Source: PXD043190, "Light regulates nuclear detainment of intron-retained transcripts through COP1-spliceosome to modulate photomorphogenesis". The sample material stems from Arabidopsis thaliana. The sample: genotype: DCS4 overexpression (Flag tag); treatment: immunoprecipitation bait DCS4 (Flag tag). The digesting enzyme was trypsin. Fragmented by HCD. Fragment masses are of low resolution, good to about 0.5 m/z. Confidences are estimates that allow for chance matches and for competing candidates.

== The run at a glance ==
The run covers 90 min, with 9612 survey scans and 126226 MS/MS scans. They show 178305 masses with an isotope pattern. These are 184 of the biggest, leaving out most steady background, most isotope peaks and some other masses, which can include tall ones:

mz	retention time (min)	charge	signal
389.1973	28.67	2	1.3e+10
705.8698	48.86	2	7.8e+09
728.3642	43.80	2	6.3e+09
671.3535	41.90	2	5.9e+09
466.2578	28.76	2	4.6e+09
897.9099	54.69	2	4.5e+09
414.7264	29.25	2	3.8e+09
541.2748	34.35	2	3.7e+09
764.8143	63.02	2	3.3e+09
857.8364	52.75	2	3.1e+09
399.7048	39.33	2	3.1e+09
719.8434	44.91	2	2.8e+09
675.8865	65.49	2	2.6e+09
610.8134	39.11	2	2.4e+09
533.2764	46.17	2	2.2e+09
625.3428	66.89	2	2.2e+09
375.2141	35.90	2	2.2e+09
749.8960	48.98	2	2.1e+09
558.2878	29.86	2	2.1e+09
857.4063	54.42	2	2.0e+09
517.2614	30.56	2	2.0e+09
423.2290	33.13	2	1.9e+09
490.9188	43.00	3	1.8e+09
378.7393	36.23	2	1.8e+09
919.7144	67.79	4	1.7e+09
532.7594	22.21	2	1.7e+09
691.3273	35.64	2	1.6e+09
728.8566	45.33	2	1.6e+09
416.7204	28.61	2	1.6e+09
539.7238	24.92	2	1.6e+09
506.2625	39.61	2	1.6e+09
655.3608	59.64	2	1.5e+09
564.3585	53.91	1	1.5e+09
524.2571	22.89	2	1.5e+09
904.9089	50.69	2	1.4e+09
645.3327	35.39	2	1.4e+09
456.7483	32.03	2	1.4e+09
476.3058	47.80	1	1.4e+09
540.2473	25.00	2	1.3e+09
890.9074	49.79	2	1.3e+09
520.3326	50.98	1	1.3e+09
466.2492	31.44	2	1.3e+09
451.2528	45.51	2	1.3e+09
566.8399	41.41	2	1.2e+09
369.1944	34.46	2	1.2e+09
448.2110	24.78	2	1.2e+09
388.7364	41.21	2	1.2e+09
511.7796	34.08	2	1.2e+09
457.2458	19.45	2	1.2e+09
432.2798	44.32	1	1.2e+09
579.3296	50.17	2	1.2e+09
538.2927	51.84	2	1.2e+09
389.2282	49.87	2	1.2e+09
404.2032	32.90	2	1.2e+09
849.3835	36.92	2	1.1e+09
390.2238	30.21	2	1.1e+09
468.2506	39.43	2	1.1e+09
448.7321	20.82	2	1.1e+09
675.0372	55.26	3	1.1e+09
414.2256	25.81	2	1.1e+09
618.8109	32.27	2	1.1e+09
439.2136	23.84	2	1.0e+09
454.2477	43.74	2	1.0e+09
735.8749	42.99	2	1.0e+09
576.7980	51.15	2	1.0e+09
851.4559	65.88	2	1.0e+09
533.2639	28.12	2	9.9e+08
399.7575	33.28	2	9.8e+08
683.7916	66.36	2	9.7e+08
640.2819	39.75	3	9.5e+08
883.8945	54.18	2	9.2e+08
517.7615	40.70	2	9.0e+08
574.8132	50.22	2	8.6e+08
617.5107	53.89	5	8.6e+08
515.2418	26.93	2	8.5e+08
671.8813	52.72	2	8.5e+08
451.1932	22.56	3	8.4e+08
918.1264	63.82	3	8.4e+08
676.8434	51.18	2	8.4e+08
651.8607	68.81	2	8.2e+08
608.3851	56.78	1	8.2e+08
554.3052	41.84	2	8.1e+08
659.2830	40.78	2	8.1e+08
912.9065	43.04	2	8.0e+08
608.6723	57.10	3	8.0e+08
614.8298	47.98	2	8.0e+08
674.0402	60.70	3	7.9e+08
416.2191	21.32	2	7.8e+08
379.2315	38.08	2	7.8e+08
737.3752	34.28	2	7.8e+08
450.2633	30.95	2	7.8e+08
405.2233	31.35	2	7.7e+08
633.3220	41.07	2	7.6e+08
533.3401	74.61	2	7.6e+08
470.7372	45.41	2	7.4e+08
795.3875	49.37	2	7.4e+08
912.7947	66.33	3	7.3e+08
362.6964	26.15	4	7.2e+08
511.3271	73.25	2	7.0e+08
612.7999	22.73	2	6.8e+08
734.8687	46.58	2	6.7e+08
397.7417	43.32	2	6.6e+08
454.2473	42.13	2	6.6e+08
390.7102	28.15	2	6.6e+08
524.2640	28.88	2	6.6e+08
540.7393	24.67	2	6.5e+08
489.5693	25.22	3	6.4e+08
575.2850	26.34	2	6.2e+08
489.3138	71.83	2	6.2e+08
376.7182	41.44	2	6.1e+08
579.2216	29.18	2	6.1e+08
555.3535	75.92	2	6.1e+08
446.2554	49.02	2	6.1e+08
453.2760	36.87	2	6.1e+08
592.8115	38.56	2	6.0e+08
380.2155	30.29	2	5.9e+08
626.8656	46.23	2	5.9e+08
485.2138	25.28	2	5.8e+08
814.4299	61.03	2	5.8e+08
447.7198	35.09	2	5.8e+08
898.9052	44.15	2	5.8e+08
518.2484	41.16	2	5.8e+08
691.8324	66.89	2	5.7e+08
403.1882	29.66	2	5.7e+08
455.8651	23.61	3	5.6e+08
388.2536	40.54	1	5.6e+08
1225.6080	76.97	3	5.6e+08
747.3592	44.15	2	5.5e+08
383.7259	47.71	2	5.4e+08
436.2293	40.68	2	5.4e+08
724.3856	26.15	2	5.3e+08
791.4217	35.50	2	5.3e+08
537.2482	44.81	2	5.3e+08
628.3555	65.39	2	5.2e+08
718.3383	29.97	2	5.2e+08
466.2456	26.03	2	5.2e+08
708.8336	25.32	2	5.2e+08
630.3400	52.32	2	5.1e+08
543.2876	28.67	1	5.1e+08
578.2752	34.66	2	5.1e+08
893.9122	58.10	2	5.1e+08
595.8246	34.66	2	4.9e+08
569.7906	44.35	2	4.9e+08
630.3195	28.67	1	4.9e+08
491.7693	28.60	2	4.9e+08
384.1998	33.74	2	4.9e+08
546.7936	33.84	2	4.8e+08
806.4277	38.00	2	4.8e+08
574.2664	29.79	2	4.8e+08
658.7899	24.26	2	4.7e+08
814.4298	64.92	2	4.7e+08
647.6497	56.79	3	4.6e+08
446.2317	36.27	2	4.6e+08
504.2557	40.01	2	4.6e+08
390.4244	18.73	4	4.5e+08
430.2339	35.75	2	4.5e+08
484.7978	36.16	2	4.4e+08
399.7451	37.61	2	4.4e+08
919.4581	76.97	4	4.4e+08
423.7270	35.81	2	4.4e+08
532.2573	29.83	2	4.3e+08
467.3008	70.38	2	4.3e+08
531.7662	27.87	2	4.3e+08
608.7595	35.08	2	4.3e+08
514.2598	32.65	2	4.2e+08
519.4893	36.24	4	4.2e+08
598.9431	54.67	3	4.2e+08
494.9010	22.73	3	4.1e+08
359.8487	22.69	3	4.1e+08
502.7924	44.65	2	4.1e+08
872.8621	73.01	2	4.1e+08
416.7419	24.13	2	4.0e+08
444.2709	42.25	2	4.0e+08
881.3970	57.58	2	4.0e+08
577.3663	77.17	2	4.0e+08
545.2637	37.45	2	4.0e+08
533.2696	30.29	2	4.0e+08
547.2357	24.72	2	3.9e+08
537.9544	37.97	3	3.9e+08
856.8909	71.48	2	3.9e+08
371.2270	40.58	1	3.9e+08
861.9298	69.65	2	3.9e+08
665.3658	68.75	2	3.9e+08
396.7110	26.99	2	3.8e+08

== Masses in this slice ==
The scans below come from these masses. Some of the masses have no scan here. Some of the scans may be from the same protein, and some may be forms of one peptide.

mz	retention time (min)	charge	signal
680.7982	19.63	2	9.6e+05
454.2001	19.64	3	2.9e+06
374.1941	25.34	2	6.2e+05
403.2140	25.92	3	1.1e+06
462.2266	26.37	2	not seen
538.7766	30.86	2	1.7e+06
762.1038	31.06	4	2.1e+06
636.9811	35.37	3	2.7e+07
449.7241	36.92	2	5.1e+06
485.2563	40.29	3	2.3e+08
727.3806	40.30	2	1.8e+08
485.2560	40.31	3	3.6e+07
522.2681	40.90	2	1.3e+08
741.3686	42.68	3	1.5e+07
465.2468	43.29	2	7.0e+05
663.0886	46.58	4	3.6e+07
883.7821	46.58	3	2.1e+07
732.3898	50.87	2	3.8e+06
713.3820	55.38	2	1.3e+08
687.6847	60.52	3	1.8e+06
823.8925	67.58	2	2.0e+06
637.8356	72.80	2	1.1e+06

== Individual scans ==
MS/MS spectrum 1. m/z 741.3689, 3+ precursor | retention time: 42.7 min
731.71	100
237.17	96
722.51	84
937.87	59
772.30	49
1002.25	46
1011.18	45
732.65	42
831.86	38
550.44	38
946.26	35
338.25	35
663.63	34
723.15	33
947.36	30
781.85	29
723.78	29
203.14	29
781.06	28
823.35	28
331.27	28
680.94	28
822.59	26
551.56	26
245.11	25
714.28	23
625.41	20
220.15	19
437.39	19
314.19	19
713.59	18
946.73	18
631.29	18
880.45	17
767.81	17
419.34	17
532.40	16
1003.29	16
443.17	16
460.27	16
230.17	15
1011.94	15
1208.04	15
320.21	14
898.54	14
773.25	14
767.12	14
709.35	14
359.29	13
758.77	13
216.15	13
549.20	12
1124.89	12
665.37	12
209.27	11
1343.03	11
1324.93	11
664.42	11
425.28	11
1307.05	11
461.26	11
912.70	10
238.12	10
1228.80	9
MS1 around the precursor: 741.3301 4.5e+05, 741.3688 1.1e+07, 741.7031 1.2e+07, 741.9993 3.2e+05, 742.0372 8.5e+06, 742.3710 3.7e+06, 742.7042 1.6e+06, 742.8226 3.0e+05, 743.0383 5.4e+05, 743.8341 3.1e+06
Fragment matches: 203.14 = y2 +IA, 237.17 = b2 +VH, 338.25 = b3 +T, 437.39 = b4 +V, 550.44 = b5 +L, 680.94 = b12(2+), 731.71 = b13(2+) +T, 781.06 = b14(2+) +V, 831.86 = b15(2+) +T, 946.26 = b17(2+) +ND, 631.29 = b17(3+), 314.19 = y3-18, 320.21 = b3-18, 419.34 = b4-18, 532.40 = b5-18, 822.59 = b15-18(2+), 209.27 = a2, 722.51 = b13-18(2+) or a7
Candidates, best first:
  VHTVLISTQHDETVTNDEIA (99%)
Source protein: S-adenosylmethionine synthase 3 (METK3, Q9SJL8) (or a close relative)

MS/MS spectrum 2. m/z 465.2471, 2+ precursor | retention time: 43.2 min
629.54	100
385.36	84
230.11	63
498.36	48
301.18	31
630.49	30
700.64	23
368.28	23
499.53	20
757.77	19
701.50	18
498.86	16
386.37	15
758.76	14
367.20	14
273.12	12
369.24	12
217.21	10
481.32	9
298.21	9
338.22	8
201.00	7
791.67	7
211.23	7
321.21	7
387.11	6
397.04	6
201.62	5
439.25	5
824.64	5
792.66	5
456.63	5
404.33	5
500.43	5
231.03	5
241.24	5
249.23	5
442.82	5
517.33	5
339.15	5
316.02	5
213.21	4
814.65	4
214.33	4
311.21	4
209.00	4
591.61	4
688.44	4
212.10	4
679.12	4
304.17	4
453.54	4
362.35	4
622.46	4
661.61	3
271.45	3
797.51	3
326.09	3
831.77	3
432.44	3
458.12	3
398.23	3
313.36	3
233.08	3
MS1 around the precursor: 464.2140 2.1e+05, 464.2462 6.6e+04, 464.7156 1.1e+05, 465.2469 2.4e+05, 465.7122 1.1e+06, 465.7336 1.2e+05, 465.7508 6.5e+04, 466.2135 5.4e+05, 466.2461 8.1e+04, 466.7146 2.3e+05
Fragment matches: 385.36 = y3 +PIR, 498.36 = y4 +I, 629.54 = y5 +M, 700.64 = y6 +A, 757.77 = y7 +G, 814.65 = y8 +G, 230.11 = b3 +DGG, 301.18 = b4 +A, 367.20 = y3-18, 368.28 = y3-17, 481.32 = y4-17, 797.51 = y8-17, 386.37 = y3 13C, 630.49 = y5 13C
Candidates, best first:
  DGGAMIPIR (99%)
Source protein: S-adenosylmethionine synthase 3 (METK3, Q9SJL8)

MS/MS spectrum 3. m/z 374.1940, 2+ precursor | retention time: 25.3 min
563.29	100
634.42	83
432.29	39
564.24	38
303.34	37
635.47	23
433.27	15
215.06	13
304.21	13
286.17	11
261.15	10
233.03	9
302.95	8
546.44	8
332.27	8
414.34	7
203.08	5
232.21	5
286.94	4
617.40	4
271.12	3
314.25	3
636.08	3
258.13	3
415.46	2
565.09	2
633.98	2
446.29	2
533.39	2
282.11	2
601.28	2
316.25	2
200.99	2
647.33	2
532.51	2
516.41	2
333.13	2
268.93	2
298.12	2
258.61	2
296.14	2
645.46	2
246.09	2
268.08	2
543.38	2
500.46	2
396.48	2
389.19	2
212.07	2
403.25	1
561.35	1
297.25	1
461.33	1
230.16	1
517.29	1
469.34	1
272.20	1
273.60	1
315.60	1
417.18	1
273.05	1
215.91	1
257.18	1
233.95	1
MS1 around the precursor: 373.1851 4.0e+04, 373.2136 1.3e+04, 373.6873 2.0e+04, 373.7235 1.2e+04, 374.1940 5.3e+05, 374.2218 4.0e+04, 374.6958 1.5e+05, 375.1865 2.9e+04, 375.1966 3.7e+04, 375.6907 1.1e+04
Fragment matches: 232.21 = y2 +GR, 303.34 = y3 +A, 432.29 = y4 +E, 563.29 = y5 +M, 634.42 = y6 +A, 316.25 = b3 +LAM, 286.17 = y3-17, 414.34 = y4-18, 617.40 = y6-17, 415.46 = y4-18 13C, 433.27 = y4 13C, 564.24 = y5 13C, 635.47 = y6 13C
Candidates, best first:
  LAMEAGR (99%)
Source protein: UDP-glycosyltransferase 75B1 (UGT75B1, Q9LR44)

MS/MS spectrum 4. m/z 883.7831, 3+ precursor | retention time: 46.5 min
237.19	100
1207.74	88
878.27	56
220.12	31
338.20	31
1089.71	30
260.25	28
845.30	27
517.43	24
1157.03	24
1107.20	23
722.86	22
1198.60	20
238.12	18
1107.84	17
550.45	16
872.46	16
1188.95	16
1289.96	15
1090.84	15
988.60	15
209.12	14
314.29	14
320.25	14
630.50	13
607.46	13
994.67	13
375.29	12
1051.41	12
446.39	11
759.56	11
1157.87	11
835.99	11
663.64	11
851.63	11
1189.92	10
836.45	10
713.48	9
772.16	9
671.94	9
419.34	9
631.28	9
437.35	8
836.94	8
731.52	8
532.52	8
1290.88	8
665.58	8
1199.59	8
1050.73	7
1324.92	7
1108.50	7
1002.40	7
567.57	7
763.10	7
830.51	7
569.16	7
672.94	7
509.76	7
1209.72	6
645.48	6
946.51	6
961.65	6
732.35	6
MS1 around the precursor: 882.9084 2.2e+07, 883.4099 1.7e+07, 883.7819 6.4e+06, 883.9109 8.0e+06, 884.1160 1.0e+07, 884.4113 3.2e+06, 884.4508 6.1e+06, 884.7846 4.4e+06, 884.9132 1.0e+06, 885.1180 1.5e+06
Against scan 1, the neutral mass is about 427.24 Da heavier. The peaks in common include scan 1's b2, b3, b4, b5 and b13(2+). Shifted by that mass: that scan's y2 to 630.50 (y6 here).
Fragment matches: 260.25 = y2 +LK, 375.29 = y3 +D, 446.39 = y4 +A, 517.43 = y5 +A, 630.50 = y6 +I, 759.56 = y7 +E, 988.60 = y9 +ND, 1089.71 = y10 +T, 835.99 = y15(2+), 1050.73 = y19(2+), 1107.20 = y20(2+) +L, 1157.03 = y21(2+) +V, 237.19 = b2 +VH, 338.20 = b3 +T, 437.35 = b4 +V, 550.45 = b5 +L, 663.64 = b6 +I, 851.63 = b8 +ST, 731.52 = b13(2+), 320.25 = b3-18, 419.34 = b4-18, 532.52 = b5-18, 961.65 = b9-18, 671.94 = b12-18(2+), 878.27 = precursor-18(3+), 1090.84 = y10 13C
Candidates, best first:
  VHTVLISTQHDETVTNDEIAADLK (99%)
Source protein: S-adenosylmethionine synthase 3 (METK3, Q9SJL8) (or a close relative)

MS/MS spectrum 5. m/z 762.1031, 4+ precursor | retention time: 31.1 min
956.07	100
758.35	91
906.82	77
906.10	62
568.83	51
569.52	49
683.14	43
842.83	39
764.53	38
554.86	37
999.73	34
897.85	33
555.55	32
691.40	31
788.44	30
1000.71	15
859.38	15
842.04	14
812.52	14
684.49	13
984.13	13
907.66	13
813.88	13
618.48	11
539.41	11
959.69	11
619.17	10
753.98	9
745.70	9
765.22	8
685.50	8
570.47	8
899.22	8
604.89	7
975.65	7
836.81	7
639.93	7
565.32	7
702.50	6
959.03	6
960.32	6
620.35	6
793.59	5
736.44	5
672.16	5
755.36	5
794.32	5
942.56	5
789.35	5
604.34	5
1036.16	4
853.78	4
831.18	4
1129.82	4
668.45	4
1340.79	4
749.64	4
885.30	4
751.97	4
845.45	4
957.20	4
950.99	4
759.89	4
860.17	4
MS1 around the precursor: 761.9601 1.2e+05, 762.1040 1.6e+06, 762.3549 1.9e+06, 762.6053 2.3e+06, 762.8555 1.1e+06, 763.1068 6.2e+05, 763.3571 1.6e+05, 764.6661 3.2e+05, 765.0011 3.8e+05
Fragment matches: 539.41 = y5, 668.45 = y6 +E, 812.52 = y8 +GS, 975.65 = y9 +Y, 1340.79 = y13, 842.04 = y16(2+) +GER, 906.10 = y17(2+) +Q, 788.44 = y24(3+), 684.49 = b6, 942.56 = b10, 999.73 = b11 +G, 568.83 = b12(2+) +H, 618.48 = b13(2+) +V, 853.78 = b17(2+), 959.03 = b19(2+) +PN, 1036.16 = b21(2+) +PG, 691.40 = b21(3+), 745.70 = b22(3+) +Y, 764.53 = b23(3+) +G, 569.52 = b5 or b17(3+), 685.50 = b6 13C, 1000.71 = b11 13C
Candidates, best first:
  PAFRPDSGGGGHVQGERPNPGYGSESGYGR (90%)

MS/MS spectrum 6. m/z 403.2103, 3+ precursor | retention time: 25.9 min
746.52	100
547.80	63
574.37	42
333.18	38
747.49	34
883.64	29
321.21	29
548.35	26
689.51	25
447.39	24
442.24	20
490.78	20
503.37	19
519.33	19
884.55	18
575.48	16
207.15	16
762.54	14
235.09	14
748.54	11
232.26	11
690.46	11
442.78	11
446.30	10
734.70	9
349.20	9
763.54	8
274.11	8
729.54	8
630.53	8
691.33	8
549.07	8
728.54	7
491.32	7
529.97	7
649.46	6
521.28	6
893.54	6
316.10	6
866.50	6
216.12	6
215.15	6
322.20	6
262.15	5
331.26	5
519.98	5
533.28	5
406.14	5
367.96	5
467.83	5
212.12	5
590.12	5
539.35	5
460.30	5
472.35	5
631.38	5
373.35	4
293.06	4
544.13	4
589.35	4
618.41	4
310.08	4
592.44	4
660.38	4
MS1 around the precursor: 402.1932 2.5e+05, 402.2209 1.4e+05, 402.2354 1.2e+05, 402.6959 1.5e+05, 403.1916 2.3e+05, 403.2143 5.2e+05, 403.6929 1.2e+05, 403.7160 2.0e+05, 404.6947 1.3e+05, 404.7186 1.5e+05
Fragment matches: 232.26 = y2 +GR, 333.18 = y3 +T, 446.30 = y4 +L, 503.37 = y5 +G, 574.37 = y6 +A, 689.51 = y7 +D, 746.52 = y8 +G, 883.64 = y9 +H, 442.24 = y9(2+), 490.78 = y10(2+) +P, 547.80 = y12(2+) +GG, 762.54 = b9, 519.33 = b6 or y11(2+), 575.48 = y6 13C, 690.46 = y7 13C, 747.49 = y8 13C, 763.54 = b9 13C, 884.55 = y9 13C
Candidates, best first:
  IGGPHGDAGLTGR (99%)
Source protein: S-adenosylmethionine synthase 3 (METK3, Q9SJL8) (or a close relative)

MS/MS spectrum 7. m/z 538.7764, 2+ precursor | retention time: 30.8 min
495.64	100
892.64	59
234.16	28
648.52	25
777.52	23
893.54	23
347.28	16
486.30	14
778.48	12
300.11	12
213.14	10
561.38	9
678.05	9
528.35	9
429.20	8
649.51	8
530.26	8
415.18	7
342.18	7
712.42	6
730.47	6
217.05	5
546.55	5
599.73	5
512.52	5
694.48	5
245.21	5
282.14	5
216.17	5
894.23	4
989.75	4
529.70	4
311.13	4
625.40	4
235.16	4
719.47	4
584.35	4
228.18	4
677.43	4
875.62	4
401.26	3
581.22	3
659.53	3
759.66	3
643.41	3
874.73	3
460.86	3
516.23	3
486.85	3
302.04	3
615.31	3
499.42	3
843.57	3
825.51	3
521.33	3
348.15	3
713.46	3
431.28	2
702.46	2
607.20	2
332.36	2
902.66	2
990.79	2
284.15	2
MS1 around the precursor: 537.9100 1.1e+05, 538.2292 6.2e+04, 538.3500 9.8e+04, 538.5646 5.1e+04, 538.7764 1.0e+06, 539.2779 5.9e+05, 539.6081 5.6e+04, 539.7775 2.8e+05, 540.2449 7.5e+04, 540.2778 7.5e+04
Fragment matches: 234.16 = y2 +SK, 347.28 = y3 +I, 561.38 = y5 +TI, 648.52 = y6 +S, 777.52 = y7 +E, 892.64 = y8 +D, 495.64 = y9(2+) +P, 300.11 = b3 +SPD, 429.20 = b4 +E, 516.23 = b5 +S, 730.47 = b7 +TI, 843.57 = b8 +I, 216.17 = y2-18, 486.30 = y9-18(2+), 282.14 = b3-18, 712.42 = b7-18, 825.51 = b8-18, 401.26 = a4, 649.51 = y6 13C, 713.46 = b7-18 13C, 778.48 = y7 13C, 893.54 = y8 13C
Candidates, best first:
  SPDESTIISK (99%)
Source protein: Pumilio homolog 6, chloroplastic (APUM6, Q9C5E7)

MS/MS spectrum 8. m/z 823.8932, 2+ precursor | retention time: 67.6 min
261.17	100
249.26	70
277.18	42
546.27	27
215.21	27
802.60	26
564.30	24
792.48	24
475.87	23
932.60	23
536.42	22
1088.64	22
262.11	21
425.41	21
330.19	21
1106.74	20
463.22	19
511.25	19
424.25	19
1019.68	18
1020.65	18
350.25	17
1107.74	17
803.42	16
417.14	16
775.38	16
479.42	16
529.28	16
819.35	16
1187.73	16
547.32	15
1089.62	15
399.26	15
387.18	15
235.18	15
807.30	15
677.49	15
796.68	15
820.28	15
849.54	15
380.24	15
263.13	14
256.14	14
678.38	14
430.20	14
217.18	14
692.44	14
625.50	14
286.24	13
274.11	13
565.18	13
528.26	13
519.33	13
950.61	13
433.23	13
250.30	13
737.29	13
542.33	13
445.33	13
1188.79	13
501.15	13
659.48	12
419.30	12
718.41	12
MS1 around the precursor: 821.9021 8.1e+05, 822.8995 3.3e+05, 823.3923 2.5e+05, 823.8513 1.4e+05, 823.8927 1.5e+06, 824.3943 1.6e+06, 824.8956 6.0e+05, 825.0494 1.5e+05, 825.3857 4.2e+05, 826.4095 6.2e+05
Fragment matches: 261.17 = y2 +LE, 424.25 = y3 +Y, 215.21 = b2 +LT, 330.19 = b3 +D, 417.14 = b4 +S, 564.30 = b5 +F, 677.49 = b6 +L, 792.48 = b7 +D, 849.54 = b8 +G, 950.61 = b9 +T, 399.26 = b4-18, 546.27 = b5-18
Candidates, best first:
  LTDSFLDGTSSVYLE (99%)
Source protein: 2-oxoglutarate dehydrogenase, mitochondrial (At3g55410, F4IWV2)

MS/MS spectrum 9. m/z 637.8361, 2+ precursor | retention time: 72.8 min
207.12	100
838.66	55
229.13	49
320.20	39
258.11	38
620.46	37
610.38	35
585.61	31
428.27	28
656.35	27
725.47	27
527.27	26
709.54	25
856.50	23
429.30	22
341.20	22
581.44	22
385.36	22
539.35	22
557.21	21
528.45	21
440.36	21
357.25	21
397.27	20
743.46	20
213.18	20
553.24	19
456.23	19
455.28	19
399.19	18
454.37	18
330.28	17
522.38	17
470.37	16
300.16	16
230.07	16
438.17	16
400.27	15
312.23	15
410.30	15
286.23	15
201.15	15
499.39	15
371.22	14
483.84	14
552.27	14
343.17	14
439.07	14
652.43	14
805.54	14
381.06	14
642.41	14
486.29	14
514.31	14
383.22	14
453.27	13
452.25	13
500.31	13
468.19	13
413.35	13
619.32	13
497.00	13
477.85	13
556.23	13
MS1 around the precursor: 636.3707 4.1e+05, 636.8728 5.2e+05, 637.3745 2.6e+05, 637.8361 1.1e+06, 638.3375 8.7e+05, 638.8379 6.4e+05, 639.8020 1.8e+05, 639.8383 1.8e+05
Fragment matches: 207.12 = y2 +GM, 320.20 = y3 +I, 619.32 = y6 +SIV, 258.11 = b3 +AAD, 371.22 = b4 +L, 428.27 = b5 +G, 527.27 = b6 +V, 656.35 = b7 +E, 743.46 = b8 +S, 856.50 = b9 +I, 514.31 = y5-18, 410.30 = b5-18
Candidates, best first:
  AADLGVESIVIGM (99%)
Source protein: 2-oxoglutarate dehydrogenase, mitochondrial (At3g55410, F4IWV2)

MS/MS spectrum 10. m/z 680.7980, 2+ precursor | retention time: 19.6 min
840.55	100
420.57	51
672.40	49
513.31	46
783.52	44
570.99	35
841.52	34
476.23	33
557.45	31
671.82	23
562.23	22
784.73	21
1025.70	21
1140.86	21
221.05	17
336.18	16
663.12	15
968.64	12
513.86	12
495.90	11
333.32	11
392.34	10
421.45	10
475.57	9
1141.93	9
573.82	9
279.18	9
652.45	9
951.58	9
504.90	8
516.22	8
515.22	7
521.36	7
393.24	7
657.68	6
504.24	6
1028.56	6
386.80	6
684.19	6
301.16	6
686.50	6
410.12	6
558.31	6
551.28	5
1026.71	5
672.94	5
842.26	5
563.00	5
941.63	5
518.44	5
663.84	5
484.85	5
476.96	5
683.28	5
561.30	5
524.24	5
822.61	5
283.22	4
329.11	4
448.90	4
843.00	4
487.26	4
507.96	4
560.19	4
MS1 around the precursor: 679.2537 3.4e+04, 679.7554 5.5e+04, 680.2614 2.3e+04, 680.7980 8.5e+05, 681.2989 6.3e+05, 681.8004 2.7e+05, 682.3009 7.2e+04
Fragment matches: 333.32 = y3 +SAR, 420.57 = y4 +S, 557.45 = y5 +H, 686.50 = y6 +E, 783.52 = y7 +P, 392.34 = y7(2+), 840.55 = y8 +G, 968.64 = y9 +Q, 484.85 = y9(2+), 1025.70 = y10 +G, 513.31 = y10(2+), 1140.86 = y11 +D, 570.99 = y11(2+), 652.45 = y12(2+) +Y, 221.05 = b2 +GY, 336.18 = b3 +D, 521.36 = b5 +GQ, 941.63 = b9, 1028.56 = b10 +S, 822.61 = y8-18, 951.58 = y9-17, 504.24 = b5-17, 561.30 = b6-17, 671.82 = precursor-18(2+), 421.45 = y4 13C, 558.31 = y5 13C, 841.52 = y8 13C, 1026.71 = y10 13C, 1141.93 = y11 13C
Candidates, best first:
  GYDGQGPEHSSAR (99%)
Source protein: 2-oxoglutarate dehydrogenase, mitochondrial (At3g55410, F4IWV2)

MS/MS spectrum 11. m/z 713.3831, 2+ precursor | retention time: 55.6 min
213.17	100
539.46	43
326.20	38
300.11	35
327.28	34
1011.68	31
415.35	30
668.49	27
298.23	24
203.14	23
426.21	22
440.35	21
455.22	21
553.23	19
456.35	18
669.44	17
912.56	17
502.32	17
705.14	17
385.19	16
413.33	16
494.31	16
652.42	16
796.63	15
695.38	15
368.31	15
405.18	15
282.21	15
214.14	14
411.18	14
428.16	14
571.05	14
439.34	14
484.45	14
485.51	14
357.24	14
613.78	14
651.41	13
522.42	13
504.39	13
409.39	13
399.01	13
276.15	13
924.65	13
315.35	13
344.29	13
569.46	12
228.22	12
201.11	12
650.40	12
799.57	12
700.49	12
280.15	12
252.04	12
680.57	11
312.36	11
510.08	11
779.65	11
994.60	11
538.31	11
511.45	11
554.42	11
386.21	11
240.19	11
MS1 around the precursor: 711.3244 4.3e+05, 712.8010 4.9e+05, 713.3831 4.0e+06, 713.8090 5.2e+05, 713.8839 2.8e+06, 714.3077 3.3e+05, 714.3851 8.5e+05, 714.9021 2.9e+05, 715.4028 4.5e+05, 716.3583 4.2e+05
Fragment matches: 203.14 = y2 +IA, 415.35 = y4 +PD, 502.32 = y5 +S, 213.17 = b2 +VL, 312.36 = b3 +V, 426.21 = b4 +N, 539.46 = b5 +I, 668.49 = b6 +E, 796.63 = b7 +Q, 924.65 = b8 +Q, 1011.68 = b9 +S, 409.39 = b4-17, 522.42 = b5-17, 650.40 = b6-18, 651.41 = b6-17, 994.60 = b9-17, 511.45 = a5
Candidates, best first:
  VLVNIEQQSPDIA (99%)
Source protein: S-adenosylmethionine synthase 3 (METK3, Q9SJL8) (or a close relative)

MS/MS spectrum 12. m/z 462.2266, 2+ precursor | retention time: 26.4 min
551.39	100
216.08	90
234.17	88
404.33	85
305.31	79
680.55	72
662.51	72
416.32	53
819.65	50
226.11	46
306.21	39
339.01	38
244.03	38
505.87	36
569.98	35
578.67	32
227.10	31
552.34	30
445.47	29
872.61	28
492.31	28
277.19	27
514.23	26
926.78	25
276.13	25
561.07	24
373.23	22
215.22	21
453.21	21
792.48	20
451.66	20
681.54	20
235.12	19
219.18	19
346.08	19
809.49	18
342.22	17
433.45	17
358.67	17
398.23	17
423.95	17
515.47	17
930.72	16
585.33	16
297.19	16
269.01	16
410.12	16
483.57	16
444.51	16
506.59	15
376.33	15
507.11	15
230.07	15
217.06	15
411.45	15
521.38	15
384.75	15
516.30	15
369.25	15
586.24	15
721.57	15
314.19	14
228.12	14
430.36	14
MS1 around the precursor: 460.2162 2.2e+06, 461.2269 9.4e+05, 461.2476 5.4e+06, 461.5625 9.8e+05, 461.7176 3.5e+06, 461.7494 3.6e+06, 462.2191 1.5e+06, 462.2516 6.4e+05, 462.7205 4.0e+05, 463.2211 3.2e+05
Fragment matches: 234.17 = y2 +SK, 305.31 = y3 +A, 404.33 = y4 +V, 551.39 = y5 +F, 680.55 = y6 +E, 809.49 = y7 +E, 244.03 = b2 +NE, 373.23 = b3 +E, 792.48 = y7-17, 226.11 = b2-18, 216.08 = a2, 453.21 = precursor-18(2+), 552.34 = y5 13C, 681.54 = y6 13C
Candidates, best first:
  NEEFVASK (99%)
Source protein: 2-oxoglutarate dehydrogenase, mitochondrial (At3g55410, F4IWV2)

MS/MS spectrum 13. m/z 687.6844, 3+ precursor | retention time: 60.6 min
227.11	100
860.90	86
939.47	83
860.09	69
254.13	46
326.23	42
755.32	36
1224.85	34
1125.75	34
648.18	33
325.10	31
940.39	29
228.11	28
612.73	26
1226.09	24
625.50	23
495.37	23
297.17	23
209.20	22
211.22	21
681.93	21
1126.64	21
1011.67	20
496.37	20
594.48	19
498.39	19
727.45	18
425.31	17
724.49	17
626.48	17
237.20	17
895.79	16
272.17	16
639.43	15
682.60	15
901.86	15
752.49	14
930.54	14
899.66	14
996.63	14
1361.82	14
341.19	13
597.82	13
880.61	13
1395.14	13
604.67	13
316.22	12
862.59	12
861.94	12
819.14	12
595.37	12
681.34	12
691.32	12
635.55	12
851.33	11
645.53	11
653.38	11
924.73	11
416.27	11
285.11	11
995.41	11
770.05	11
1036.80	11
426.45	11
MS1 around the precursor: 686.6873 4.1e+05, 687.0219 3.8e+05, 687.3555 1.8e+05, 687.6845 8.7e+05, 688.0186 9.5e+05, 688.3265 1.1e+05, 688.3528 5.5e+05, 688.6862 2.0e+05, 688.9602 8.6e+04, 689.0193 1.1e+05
Fragment matches: 227.11 = y2 +HA, 326.23 = y3 +V, 425.31 = y4 +V, 625.50 = y6 +EA, 724.49 = y7 +V, 1011.67 = y10 +GDD, 1125.75 = y11 +N, 1224.85 = y12 +V, 1361.82 = y13 +H, 681.34 = y13(2+), 755.32 = y14(2+) +F, 860.09 = y16(2+) +PI, 895.79 = y17(2+) +A, 272.17 = b3 +ALS, 819.14 = b16(2+), 209.20 = y2-18, 682.60 = b7-18, 1126.64 = y11 13C
Candidates, best first:
  ALSAPIFHVNGDDVEAVVHA (99%)
Source protein: 2-oxoglutarate dehydrogenase, mitochondrial (At3g55410, F4IWV2)

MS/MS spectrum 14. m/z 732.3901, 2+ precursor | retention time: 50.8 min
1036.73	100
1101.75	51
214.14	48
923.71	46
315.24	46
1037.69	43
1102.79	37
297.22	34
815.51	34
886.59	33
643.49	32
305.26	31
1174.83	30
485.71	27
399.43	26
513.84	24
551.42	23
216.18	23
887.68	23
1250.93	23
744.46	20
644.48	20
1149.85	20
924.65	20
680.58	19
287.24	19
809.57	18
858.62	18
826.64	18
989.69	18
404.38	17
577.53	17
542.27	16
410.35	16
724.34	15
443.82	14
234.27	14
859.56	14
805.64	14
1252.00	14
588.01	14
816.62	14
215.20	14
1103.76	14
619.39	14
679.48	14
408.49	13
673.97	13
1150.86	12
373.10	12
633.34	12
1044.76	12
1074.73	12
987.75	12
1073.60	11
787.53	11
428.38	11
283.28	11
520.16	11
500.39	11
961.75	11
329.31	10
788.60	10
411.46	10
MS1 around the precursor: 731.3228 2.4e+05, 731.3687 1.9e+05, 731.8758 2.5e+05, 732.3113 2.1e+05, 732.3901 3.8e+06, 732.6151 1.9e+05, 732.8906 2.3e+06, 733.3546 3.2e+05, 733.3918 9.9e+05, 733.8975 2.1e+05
Compared with scan 12, the neutral mass is about 540.33 Da heavier. Recurring here: scan 12's y2, y3, y4, y5, y6 and y7.
Fragment matches: 234.27 = y2 +SK, 305.26 = y3 +A, 404.38 = y4 +V, 551.42 = y5 +F, 680.58 = y6 +E, 809.57 = y7 +E, 923.71 = y8 +N, 1036.73 = y9 +L, 1149.85 = y10 +I, 1250.93 = y11 +T, 214.14 = b2 +VN, 315.24 = b3 +T, 428.38 = b4 +I, 297.22 = b3-18, 410.35 = b4-18, 287.24 = a3 or y3-18, 924.65 = y8 13C, 1037.69 = y9 13C, 1150.86 = y10 13C, 1252.00 = y11 13C
Candidates, best first:
  VNTILNEEFVASK (99%)
Source protein: 2-oxoglutarate dehydrogenase, mitochondrial (At3g55410, F4IWV2)

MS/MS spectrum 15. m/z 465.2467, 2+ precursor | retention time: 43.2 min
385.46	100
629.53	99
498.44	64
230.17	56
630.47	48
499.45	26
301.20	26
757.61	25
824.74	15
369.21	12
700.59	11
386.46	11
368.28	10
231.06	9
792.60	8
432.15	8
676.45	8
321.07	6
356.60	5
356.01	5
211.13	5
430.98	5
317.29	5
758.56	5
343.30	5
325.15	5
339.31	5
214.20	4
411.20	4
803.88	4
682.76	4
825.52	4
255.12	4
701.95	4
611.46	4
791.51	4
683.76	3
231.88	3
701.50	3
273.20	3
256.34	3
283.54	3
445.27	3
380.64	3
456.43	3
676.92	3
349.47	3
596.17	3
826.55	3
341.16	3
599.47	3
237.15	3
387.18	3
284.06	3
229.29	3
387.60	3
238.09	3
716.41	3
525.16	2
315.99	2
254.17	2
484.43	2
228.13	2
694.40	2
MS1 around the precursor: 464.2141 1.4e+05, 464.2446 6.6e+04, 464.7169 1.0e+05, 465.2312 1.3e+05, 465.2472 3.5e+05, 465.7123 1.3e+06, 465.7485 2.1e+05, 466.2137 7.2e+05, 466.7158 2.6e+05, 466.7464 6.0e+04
The same precursor as scan 2 and at about the same time. The peaks in common include scan 2's b3, b4, y3, y4, y5, y6 and y7.
Fragment matches: 385.46 = y3 +PIR, 498.44 = y4 +I, 629.53 = y5 +M, 700.59 = y6 +A, 757.61 = y7 +G, 230.17 = b3 +DGG, 301.20 = b4 +A, 368.28 = y3-17, 386.46 = y3 13C, 499.45 = y4 13C, 630.47 = y5 13C, 701.50 = y6 13C, 758.56 = y7 13C
Candidates, best first:
  DGGAMIPIR (99%)
Source protein: S-adenosylmethionine synthase 3 (METK3, Q9SJL8)

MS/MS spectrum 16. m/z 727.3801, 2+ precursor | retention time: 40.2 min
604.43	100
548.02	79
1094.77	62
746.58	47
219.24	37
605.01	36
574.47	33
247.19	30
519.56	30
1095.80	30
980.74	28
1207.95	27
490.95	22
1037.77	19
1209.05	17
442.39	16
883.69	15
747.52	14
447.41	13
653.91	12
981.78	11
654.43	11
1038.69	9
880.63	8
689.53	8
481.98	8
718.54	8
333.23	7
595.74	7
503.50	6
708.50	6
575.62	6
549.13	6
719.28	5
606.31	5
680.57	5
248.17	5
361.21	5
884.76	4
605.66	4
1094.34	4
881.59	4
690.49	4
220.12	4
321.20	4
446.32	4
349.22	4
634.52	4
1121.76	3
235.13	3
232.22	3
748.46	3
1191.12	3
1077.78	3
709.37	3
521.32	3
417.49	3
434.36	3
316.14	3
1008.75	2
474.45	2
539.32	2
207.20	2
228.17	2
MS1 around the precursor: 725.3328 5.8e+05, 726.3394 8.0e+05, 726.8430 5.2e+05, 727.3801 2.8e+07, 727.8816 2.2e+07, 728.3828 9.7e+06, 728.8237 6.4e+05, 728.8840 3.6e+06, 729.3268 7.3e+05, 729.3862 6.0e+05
Relative to scan 6, the neutral mass is about 246.14 Da heavier. The peaks in common include that scan's y5, y6, y7, y8, y9, y9(2+), y10(2+) and y12(2+). Moved by the same mass: scan 6's b9 to 1008.75 (b11 here).
Fragment matches: 232.22 = y2 +GR, 503.50 = y5 +GLT, 574.47 = y6 +A, 689.53 = y7 +D, 746.58 = y8 +G, 883.69 = y9 +H, 442.39 = y9(2+), 980.74 = y10 +P, 490.95 = y10(2+), 1037.77 = y11 +G, 519.56 = y11(2+), 1094.77 = y12 +G, 548.02 = y12(2+), 1207.95 = y13 +I, 604.43 = y13(2+), 653.91 = y14(2+) +V, 247.19 = b2 +FV, 417.49 = b4 +IG, 474.45 = b5 +G, 708.50 = b7 +PH, 880.63 = b9 +GD, 1008.75 = b11 +AG, 1121.76 = b12 +L, 481.98 = y10-18(2+), 1077.78 = y12-17, 219.24 = a2, 680.57 = a7, 718.54 = precursor-18(2+), 575.62 = y6 13C, 709.37 = b7 13C, 747.52 = y8 13C, 881.59 = b9 13C, 884.76 = y9 13C, 981.78 = y10 13C, 1038.69 = y11 13C, 1095.80 = y12 13C, 1209.05 = y13 13C
Candidates, best first:
  FVIGGPHGDAGLTGR (99%)
Source protein: S-adenosylmethionine synthase 3 (METK3, Q9SJL8) (or a close relative)

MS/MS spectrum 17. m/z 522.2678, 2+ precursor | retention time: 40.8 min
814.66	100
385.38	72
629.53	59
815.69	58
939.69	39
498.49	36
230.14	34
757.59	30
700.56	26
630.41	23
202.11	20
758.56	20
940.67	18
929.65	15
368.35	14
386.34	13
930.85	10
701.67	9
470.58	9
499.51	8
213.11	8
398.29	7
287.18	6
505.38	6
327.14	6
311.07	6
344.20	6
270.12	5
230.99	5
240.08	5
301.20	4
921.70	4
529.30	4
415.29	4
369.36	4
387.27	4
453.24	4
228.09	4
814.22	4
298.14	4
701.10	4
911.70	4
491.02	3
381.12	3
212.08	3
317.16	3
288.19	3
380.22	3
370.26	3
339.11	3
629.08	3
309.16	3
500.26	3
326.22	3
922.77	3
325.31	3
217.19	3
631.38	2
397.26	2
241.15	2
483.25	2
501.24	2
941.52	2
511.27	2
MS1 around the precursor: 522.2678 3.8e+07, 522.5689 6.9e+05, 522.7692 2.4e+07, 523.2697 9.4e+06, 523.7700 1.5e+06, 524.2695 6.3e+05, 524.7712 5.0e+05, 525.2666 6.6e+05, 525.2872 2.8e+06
Relative to scan 2, the neutral mass is about 114.04 Da heavier. Shared peaks include that scan's y3, y4, y5, y6, y7 and y8. Shifted by that mass: scan 2's b3 to 344.20 (b4 here), b4 to 415.29 (b5 here).
Fragment matches: 385.38 = y3 +PIR, 498.49 = y4 +I, 629.53 = y5 +M, 700.56 = y6 +A, 757.59 = y7 +G, 814.66 = y8 +G, 929.65 = y9 +D, 230.14 = b2 +ND, 287.18 = b3 +G, 344.20 = b4 +G, 415.29 = b5 +A, 368.35 = y3-17, 911.70 = y9-18, 213.11 = b2-17, 270.12 = b3-17, 326.22 = b4-18, 327.14 = b4-17, 397.26 = b5-18, 398.29 = b5-17, 529.30 = b6-17, 202.11 = a2, 369.36 = y3-17 13C, 386.34 = y3 13C, 499.51 = y4 13C, 630.41 = y5 13C, 815.69 = y8 13C
Candidates, best first:
  NDGGAMIPIR (99%)
Source protein: S-adenosylmethionine synthase 3 (METK3, Q9SJL8)

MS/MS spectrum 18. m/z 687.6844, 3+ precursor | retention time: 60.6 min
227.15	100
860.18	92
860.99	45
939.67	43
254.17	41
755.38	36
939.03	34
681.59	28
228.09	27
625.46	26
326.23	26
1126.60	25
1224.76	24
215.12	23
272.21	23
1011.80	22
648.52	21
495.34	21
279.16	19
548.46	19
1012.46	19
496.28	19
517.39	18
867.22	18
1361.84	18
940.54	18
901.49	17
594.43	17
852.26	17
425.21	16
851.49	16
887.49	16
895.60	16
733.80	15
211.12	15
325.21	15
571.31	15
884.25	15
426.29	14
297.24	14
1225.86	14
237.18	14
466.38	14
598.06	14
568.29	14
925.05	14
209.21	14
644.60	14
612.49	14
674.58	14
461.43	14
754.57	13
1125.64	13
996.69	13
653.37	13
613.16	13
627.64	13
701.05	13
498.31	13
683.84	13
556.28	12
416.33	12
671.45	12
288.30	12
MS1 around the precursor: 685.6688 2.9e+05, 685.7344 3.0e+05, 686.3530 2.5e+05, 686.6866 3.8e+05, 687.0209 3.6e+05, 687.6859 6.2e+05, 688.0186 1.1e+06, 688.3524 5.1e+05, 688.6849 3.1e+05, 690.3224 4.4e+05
Same precursor as scan 13 and at about the same time. Shared peaks include that scan's y4, y6, y11, y12, y13, y13(2+), y16(2+) and y17(2+).
Fragment matches: 227.15 = y2 +HA, 326.23 = y3 +V, 425.21 = y4 +V, 625.46 = y6 +EA, 1125.64 = y11, 1224.76 = y12 +V, 613.16 = y12(2+), 1361.84 = y13 +H, 681.59 = y13(2+), 860.18 = y16(2+) +PIF, 895.60 = y17(2+) +A, 939.03 = y18(2+) +S, 272.21 = b3 +ALS, 209.21 = y2-18, 254.17 = b3-18, 325.21 = b4-18, 1225.86 = y12 13C
Candidates, best first:
  ALSAPIFHVNGDDVEAVVHA (99%)
Source protein: 2-oxoglutarate dehydrogenase, mitochondrial (At3g55410, F4IWV2)

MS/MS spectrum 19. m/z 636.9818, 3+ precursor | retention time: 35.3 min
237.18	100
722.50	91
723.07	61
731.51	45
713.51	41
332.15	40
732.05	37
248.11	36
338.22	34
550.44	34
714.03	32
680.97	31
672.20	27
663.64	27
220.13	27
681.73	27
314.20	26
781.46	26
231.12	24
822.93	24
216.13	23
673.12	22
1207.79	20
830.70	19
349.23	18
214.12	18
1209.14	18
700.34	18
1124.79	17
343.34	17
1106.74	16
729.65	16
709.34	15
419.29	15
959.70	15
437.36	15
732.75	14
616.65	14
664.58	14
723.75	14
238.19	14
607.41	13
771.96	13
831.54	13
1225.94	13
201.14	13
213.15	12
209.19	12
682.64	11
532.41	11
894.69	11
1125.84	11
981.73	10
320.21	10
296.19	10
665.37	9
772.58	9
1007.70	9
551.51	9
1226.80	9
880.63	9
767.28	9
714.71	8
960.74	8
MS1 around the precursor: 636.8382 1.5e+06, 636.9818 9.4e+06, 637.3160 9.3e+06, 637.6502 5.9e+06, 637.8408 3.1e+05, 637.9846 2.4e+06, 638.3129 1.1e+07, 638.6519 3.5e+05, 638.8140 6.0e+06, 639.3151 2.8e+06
Compared with scan 1, the neutral mass is about 313.16 Da lighter. Recurring here: scan 1's b2, b3, b4, b5, b12(2+) and b13(2+).
Fragment matches: 248.11 = y2 +ND, 349.23 = y3 +T, 237.18 = b2 +VH, 338.22 = b3 +T, 437.36 = b4 +V, 550.44 = b5 +L, 616.65 = b11(2+), 680.97 = b12(2+) +E, 731.51 = b13(2+) +T, 231.12 = y2-17, 320.21 = b3-18, 419.29 = b4-18, 532.41 = b5-18, 607.41 = b11-18(2+), 771.96 = b14-18(2+), 209.19 = a2, 332.15 = y3-17 or b6(2+), 722.50 = b13-18(2+) or a7, 551.51 = b5 13C
Candidates, best first:
  VHTVLISTQHDETVTND (99%)
Source protein: S-adenosylmethionine synthase 3 (METK3, Q9SJL8) (or a close relative)

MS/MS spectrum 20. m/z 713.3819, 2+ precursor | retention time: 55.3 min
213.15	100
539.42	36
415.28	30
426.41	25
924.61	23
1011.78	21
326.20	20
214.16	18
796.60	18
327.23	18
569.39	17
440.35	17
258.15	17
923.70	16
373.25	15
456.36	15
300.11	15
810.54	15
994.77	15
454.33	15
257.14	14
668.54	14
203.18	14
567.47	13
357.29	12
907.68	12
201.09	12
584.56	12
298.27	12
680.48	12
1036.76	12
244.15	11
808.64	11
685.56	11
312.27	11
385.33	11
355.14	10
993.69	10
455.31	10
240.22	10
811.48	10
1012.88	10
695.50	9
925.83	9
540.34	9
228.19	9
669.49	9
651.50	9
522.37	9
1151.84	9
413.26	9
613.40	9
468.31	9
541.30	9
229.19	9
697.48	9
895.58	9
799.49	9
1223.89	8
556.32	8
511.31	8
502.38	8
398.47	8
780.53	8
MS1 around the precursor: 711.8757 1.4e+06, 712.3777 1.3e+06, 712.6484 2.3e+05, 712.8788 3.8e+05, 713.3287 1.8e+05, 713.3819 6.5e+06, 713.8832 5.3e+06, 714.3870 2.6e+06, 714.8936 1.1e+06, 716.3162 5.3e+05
Same precursor as scan 11 and at about the same time. Recurring here: scan 11's b5, b6, b7, b8, b9, y2, y4 and y5.
Fragment matches: 203.18 = y2 +IA, 415.28 = y4 +PD, 502.38 = y5 +S, 213.15 = b2 +VL, 312.27 = b3 +V, 426.41 = b4 +N, 539.42 = b5 +I, 668.54 = b6 +E, 796.60 = b7 +Q, 924.61 = b8 +Q, 1011.78 = b9 +S, 1223.89 = b11 +PD, 613.40 = y6-17, 522.37 = b5-17, 651.50 = b6-17, 993.69 = b9-18, 398.47 = a4, 511.31 = a5, 540.34 = b5 13C, 1012.88 = b9 13C
Candidates, best first:
  VLVNIEQQSPDIA (99%)
Source protein: S-adenosylmethionine synthase 3 (METK3, Q9SJL8) (or a close relative)

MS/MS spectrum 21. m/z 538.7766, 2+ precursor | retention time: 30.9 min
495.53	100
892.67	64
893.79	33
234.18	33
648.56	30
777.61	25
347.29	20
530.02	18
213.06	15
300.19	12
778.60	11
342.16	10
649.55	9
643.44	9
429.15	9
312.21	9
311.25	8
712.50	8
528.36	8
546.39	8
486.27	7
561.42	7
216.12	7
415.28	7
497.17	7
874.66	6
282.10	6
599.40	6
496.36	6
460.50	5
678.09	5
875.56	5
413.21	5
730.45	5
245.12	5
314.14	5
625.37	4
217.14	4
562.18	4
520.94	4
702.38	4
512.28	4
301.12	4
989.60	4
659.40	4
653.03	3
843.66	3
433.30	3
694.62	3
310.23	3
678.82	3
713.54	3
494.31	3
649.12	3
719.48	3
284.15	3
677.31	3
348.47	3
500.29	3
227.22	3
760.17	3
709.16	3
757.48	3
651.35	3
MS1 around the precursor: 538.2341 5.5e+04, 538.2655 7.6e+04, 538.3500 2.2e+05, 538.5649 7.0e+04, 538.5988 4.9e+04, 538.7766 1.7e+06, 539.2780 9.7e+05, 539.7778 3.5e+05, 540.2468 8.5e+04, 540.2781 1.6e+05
Same precursor as scan 7 and at about the same time. Recurring here: that scan's b7, y2, y3, y5, y6, y7, y8 and y9(2+).
Fragment matches: 234.18 = y2 +SK, 347.29 = y3 +I, 460.50 = y4 +I, 561.42 = y5 +T, 648.56 = y6 +S, 777.61 = y7 +E, 892.67 = y8 +D, 989.60 = y9 +P, 495.53 = y9(2+), 300.19 = b3 +SPD, 429.15 = b4 +E, 730.45 = b7 +STI, 282.10 = b3-18, 702.38 = a7, 530.02 = precursor-18(2+), 778.60 = y7 13C, 893.79 = y8 13C
Candidates, best first:
  SPDESTIISK (99%)
Source protein: Pumilio homolog 6, chloroplastic (APUM6, Q9C5E7)

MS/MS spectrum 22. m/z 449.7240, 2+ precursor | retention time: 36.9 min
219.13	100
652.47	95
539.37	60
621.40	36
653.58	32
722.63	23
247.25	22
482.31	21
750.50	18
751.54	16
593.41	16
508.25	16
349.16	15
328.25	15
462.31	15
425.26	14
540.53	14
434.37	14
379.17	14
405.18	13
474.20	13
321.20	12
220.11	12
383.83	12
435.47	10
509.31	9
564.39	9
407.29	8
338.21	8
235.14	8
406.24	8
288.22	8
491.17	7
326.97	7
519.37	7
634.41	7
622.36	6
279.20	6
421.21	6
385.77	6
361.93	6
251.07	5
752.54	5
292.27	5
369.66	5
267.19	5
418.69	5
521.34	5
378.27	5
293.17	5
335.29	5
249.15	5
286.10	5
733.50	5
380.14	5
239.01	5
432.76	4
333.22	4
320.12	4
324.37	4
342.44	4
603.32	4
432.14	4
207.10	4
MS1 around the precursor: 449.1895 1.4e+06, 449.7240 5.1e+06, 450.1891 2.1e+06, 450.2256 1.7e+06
Compared with scan 16, the neutral mass is about 555.31 Da lighter. The peaks in common include scan 16's b2. Shifted by that mass: that scan's y9 to 328.25 (y3 here), y10 to 425.26 (y4 here), y11 to 482.31 (y5 here), y12 to 539.37 (y6 here), y13 to 652.47 (y7 here).
Fragment matches: 328.25 = y3 +HGD, 425.26 = y4 +P, 482.31 = y5 +G, 539.37 = y6 +G, 652.47 = y7 +I, 247.25 = b2 +FV, 407.29 = y4-18, 521.34 = y6-18, 634.41 = y7-18, 733.50 = y8-18, 219.13 = a2, 540.53 = y6 13C, 653.58 = y7 13C
Candidates, best first:
  FVIGGPHGD (99%)
Source protein: S-adenosylmethionine synthase 3 (METK3, Q9SJL8) (or a close relative)

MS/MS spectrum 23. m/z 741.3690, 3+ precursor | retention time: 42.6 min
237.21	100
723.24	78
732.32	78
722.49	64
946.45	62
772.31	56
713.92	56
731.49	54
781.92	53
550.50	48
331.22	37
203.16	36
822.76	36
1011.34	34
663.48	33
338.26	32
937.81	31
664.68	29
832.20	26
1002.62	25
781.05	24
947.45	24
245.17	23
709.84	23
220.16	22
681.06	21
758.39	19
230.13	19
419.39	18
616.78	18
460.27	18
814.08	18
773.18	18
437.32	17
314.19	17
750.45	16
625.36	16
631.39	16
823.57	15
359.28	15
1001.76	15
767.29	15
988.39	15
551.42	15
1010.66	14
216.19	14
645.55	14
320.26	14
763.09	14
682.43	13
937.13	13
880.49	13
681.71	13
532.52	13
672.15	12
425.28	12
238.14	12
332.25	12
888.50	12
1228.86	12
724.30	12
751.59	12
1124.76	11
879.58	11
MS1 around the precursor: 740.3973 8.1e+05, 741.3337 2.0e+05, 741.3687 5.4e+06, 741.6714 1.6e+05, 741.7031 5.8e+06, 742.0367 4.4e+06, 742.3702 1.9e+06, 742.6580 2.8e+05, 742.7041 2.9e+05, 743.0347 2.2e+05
Same precursor as scan 1 and at about the same time. Recurring here: that scan's b2, b3, b4, b12(2+), b13(2+), b17(2+), b17(3+) and y2.
Fragment matches: 203.16 = y2 +IA, 237.21 = b2 +VH, 338.26 = b3 +T, 437.32 = b4 +V, 663.48 = b6 +LI, 750.45 = b7 +S, 681.06 = b12(2+), 731.49 = b13(2+) +T, 888.50 = b16(2+) +VTN, 946.45 = b17(2+) +D, 631.39 = b17(3+), 1010.66 = b18(2+) +E, 314.19 = y3-18, 320.26 = b3-18, 419.39 = b4-18, 645.55 = b6-18, 672.15 = b12-18(2+), 879.58 = b16-18(2+), 937.13 = b17-18(2+), 1001.76 = b18-18(2+), 722.49 = b13-18(2+) or a7
Candidates, best first:
  VHTVLISTQHDETVTNDEIA (99%)
Source protein: S-adenosylmethionine synthase 3 (METK3, Q9SJL8) (or a close relative)

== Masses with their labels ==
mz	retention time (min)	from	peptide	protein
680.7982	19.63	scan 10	GYDGQGPEHSSAR	2-oxoglutarate dehydrogenase, mitochondrial (F4IWV2)
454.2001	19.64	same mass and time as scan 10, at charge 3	GYDGQGPEHSSAR	2-oxoglutarate dehydrogenase, mitochondrial (F4IWV2)
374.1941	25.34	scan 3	LAMEAGR	UGT75B1
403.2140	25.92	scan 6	IGGPHGDAGLTGR	METK3 (or a close relative)
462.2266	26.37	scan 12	NEEFVASK	2-oxoglutarate dehydrogenase, mitochondrial (F4IWV2)
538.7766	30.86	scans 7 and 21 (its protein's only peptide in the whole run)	SPDESTIISK	APUM6 (rests on one peptide)
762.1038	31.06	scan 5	PAFRPDSGGGGHVQGERPNPGYGSESGYGR	-
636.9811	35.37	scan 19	VHTVLISTQHDETVTND	METK3 (or a close relative)
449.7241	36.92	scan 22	FVIGGPHGD	METK3 (or a close relative)
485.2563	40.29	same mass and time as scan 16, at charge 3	FVIGGPHGDAGLTGR	METK3 (or a close relative)
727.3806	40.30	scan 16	FVIGGPHGDAGLTGR	METK3 (or a close relative)
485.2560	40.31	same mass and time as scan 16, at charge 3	FVIGGPHGDAGLTGR	METK3 (or a close relative)
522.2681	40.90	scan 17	NDGGAMIPIR	METK3
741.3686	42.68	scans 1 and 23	VHTVLISTQHDETVTNDEIA	METK3 (or a close relative)
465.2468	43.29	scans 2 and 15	DGGAMIPIR	METK3
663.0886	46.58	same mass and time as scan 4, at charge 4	VHTVLISTQHDETVTNDEIAADLK	METK3 (or a close relative)
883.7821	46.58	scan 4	VHTVLISTQHDETVTNDEIAADLK	METK3 (or a close relative)
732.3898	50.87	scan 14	VNTILNEEFVASK	2-oxoglutarate dehydrogenase, mitochondrial (F4IWV2)
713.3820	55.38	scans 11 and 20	VLVNIEQQSPDIA	METK3 (or a close relative)
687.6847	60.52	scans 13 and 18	ALSAPIFHVNGDDVEAVVHA	2-oxoglutarate dehydrogenase, mitochondrial (F4IWV2)
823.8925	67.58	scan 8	LTDSFLDGTSSVYLE	2-oxoglutarate dehydrogenase, mitochondrial (F4IWV2)
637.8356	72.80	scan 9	AADLGVESIVIGM	2-oxoglutarate dehydrogenase, mitochondrial (F4IWV2)

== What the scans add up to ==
- Scans 1, 2, 4, 6, 11, 15, 16, 17, 19, 20, 22 and 23: 9 peptides of S-adenosylmethionine synthase 3 (METK3, Q9SJL8). These scans cover residues 92-104, 178-211 and 238-252 of its 390 residues. 7 of the peptides could also come from a close relative.
- Scans 8, 9, 10, 12, 13, 14 and 18: 6 peptides of 2-oxoglutarate dehydrogenase, mitochondrial (At3g55410, F4IWV2). These scans cover residues 62-76, 282-294, 455-474, 550-562 and 767-779 of its 1017 residues.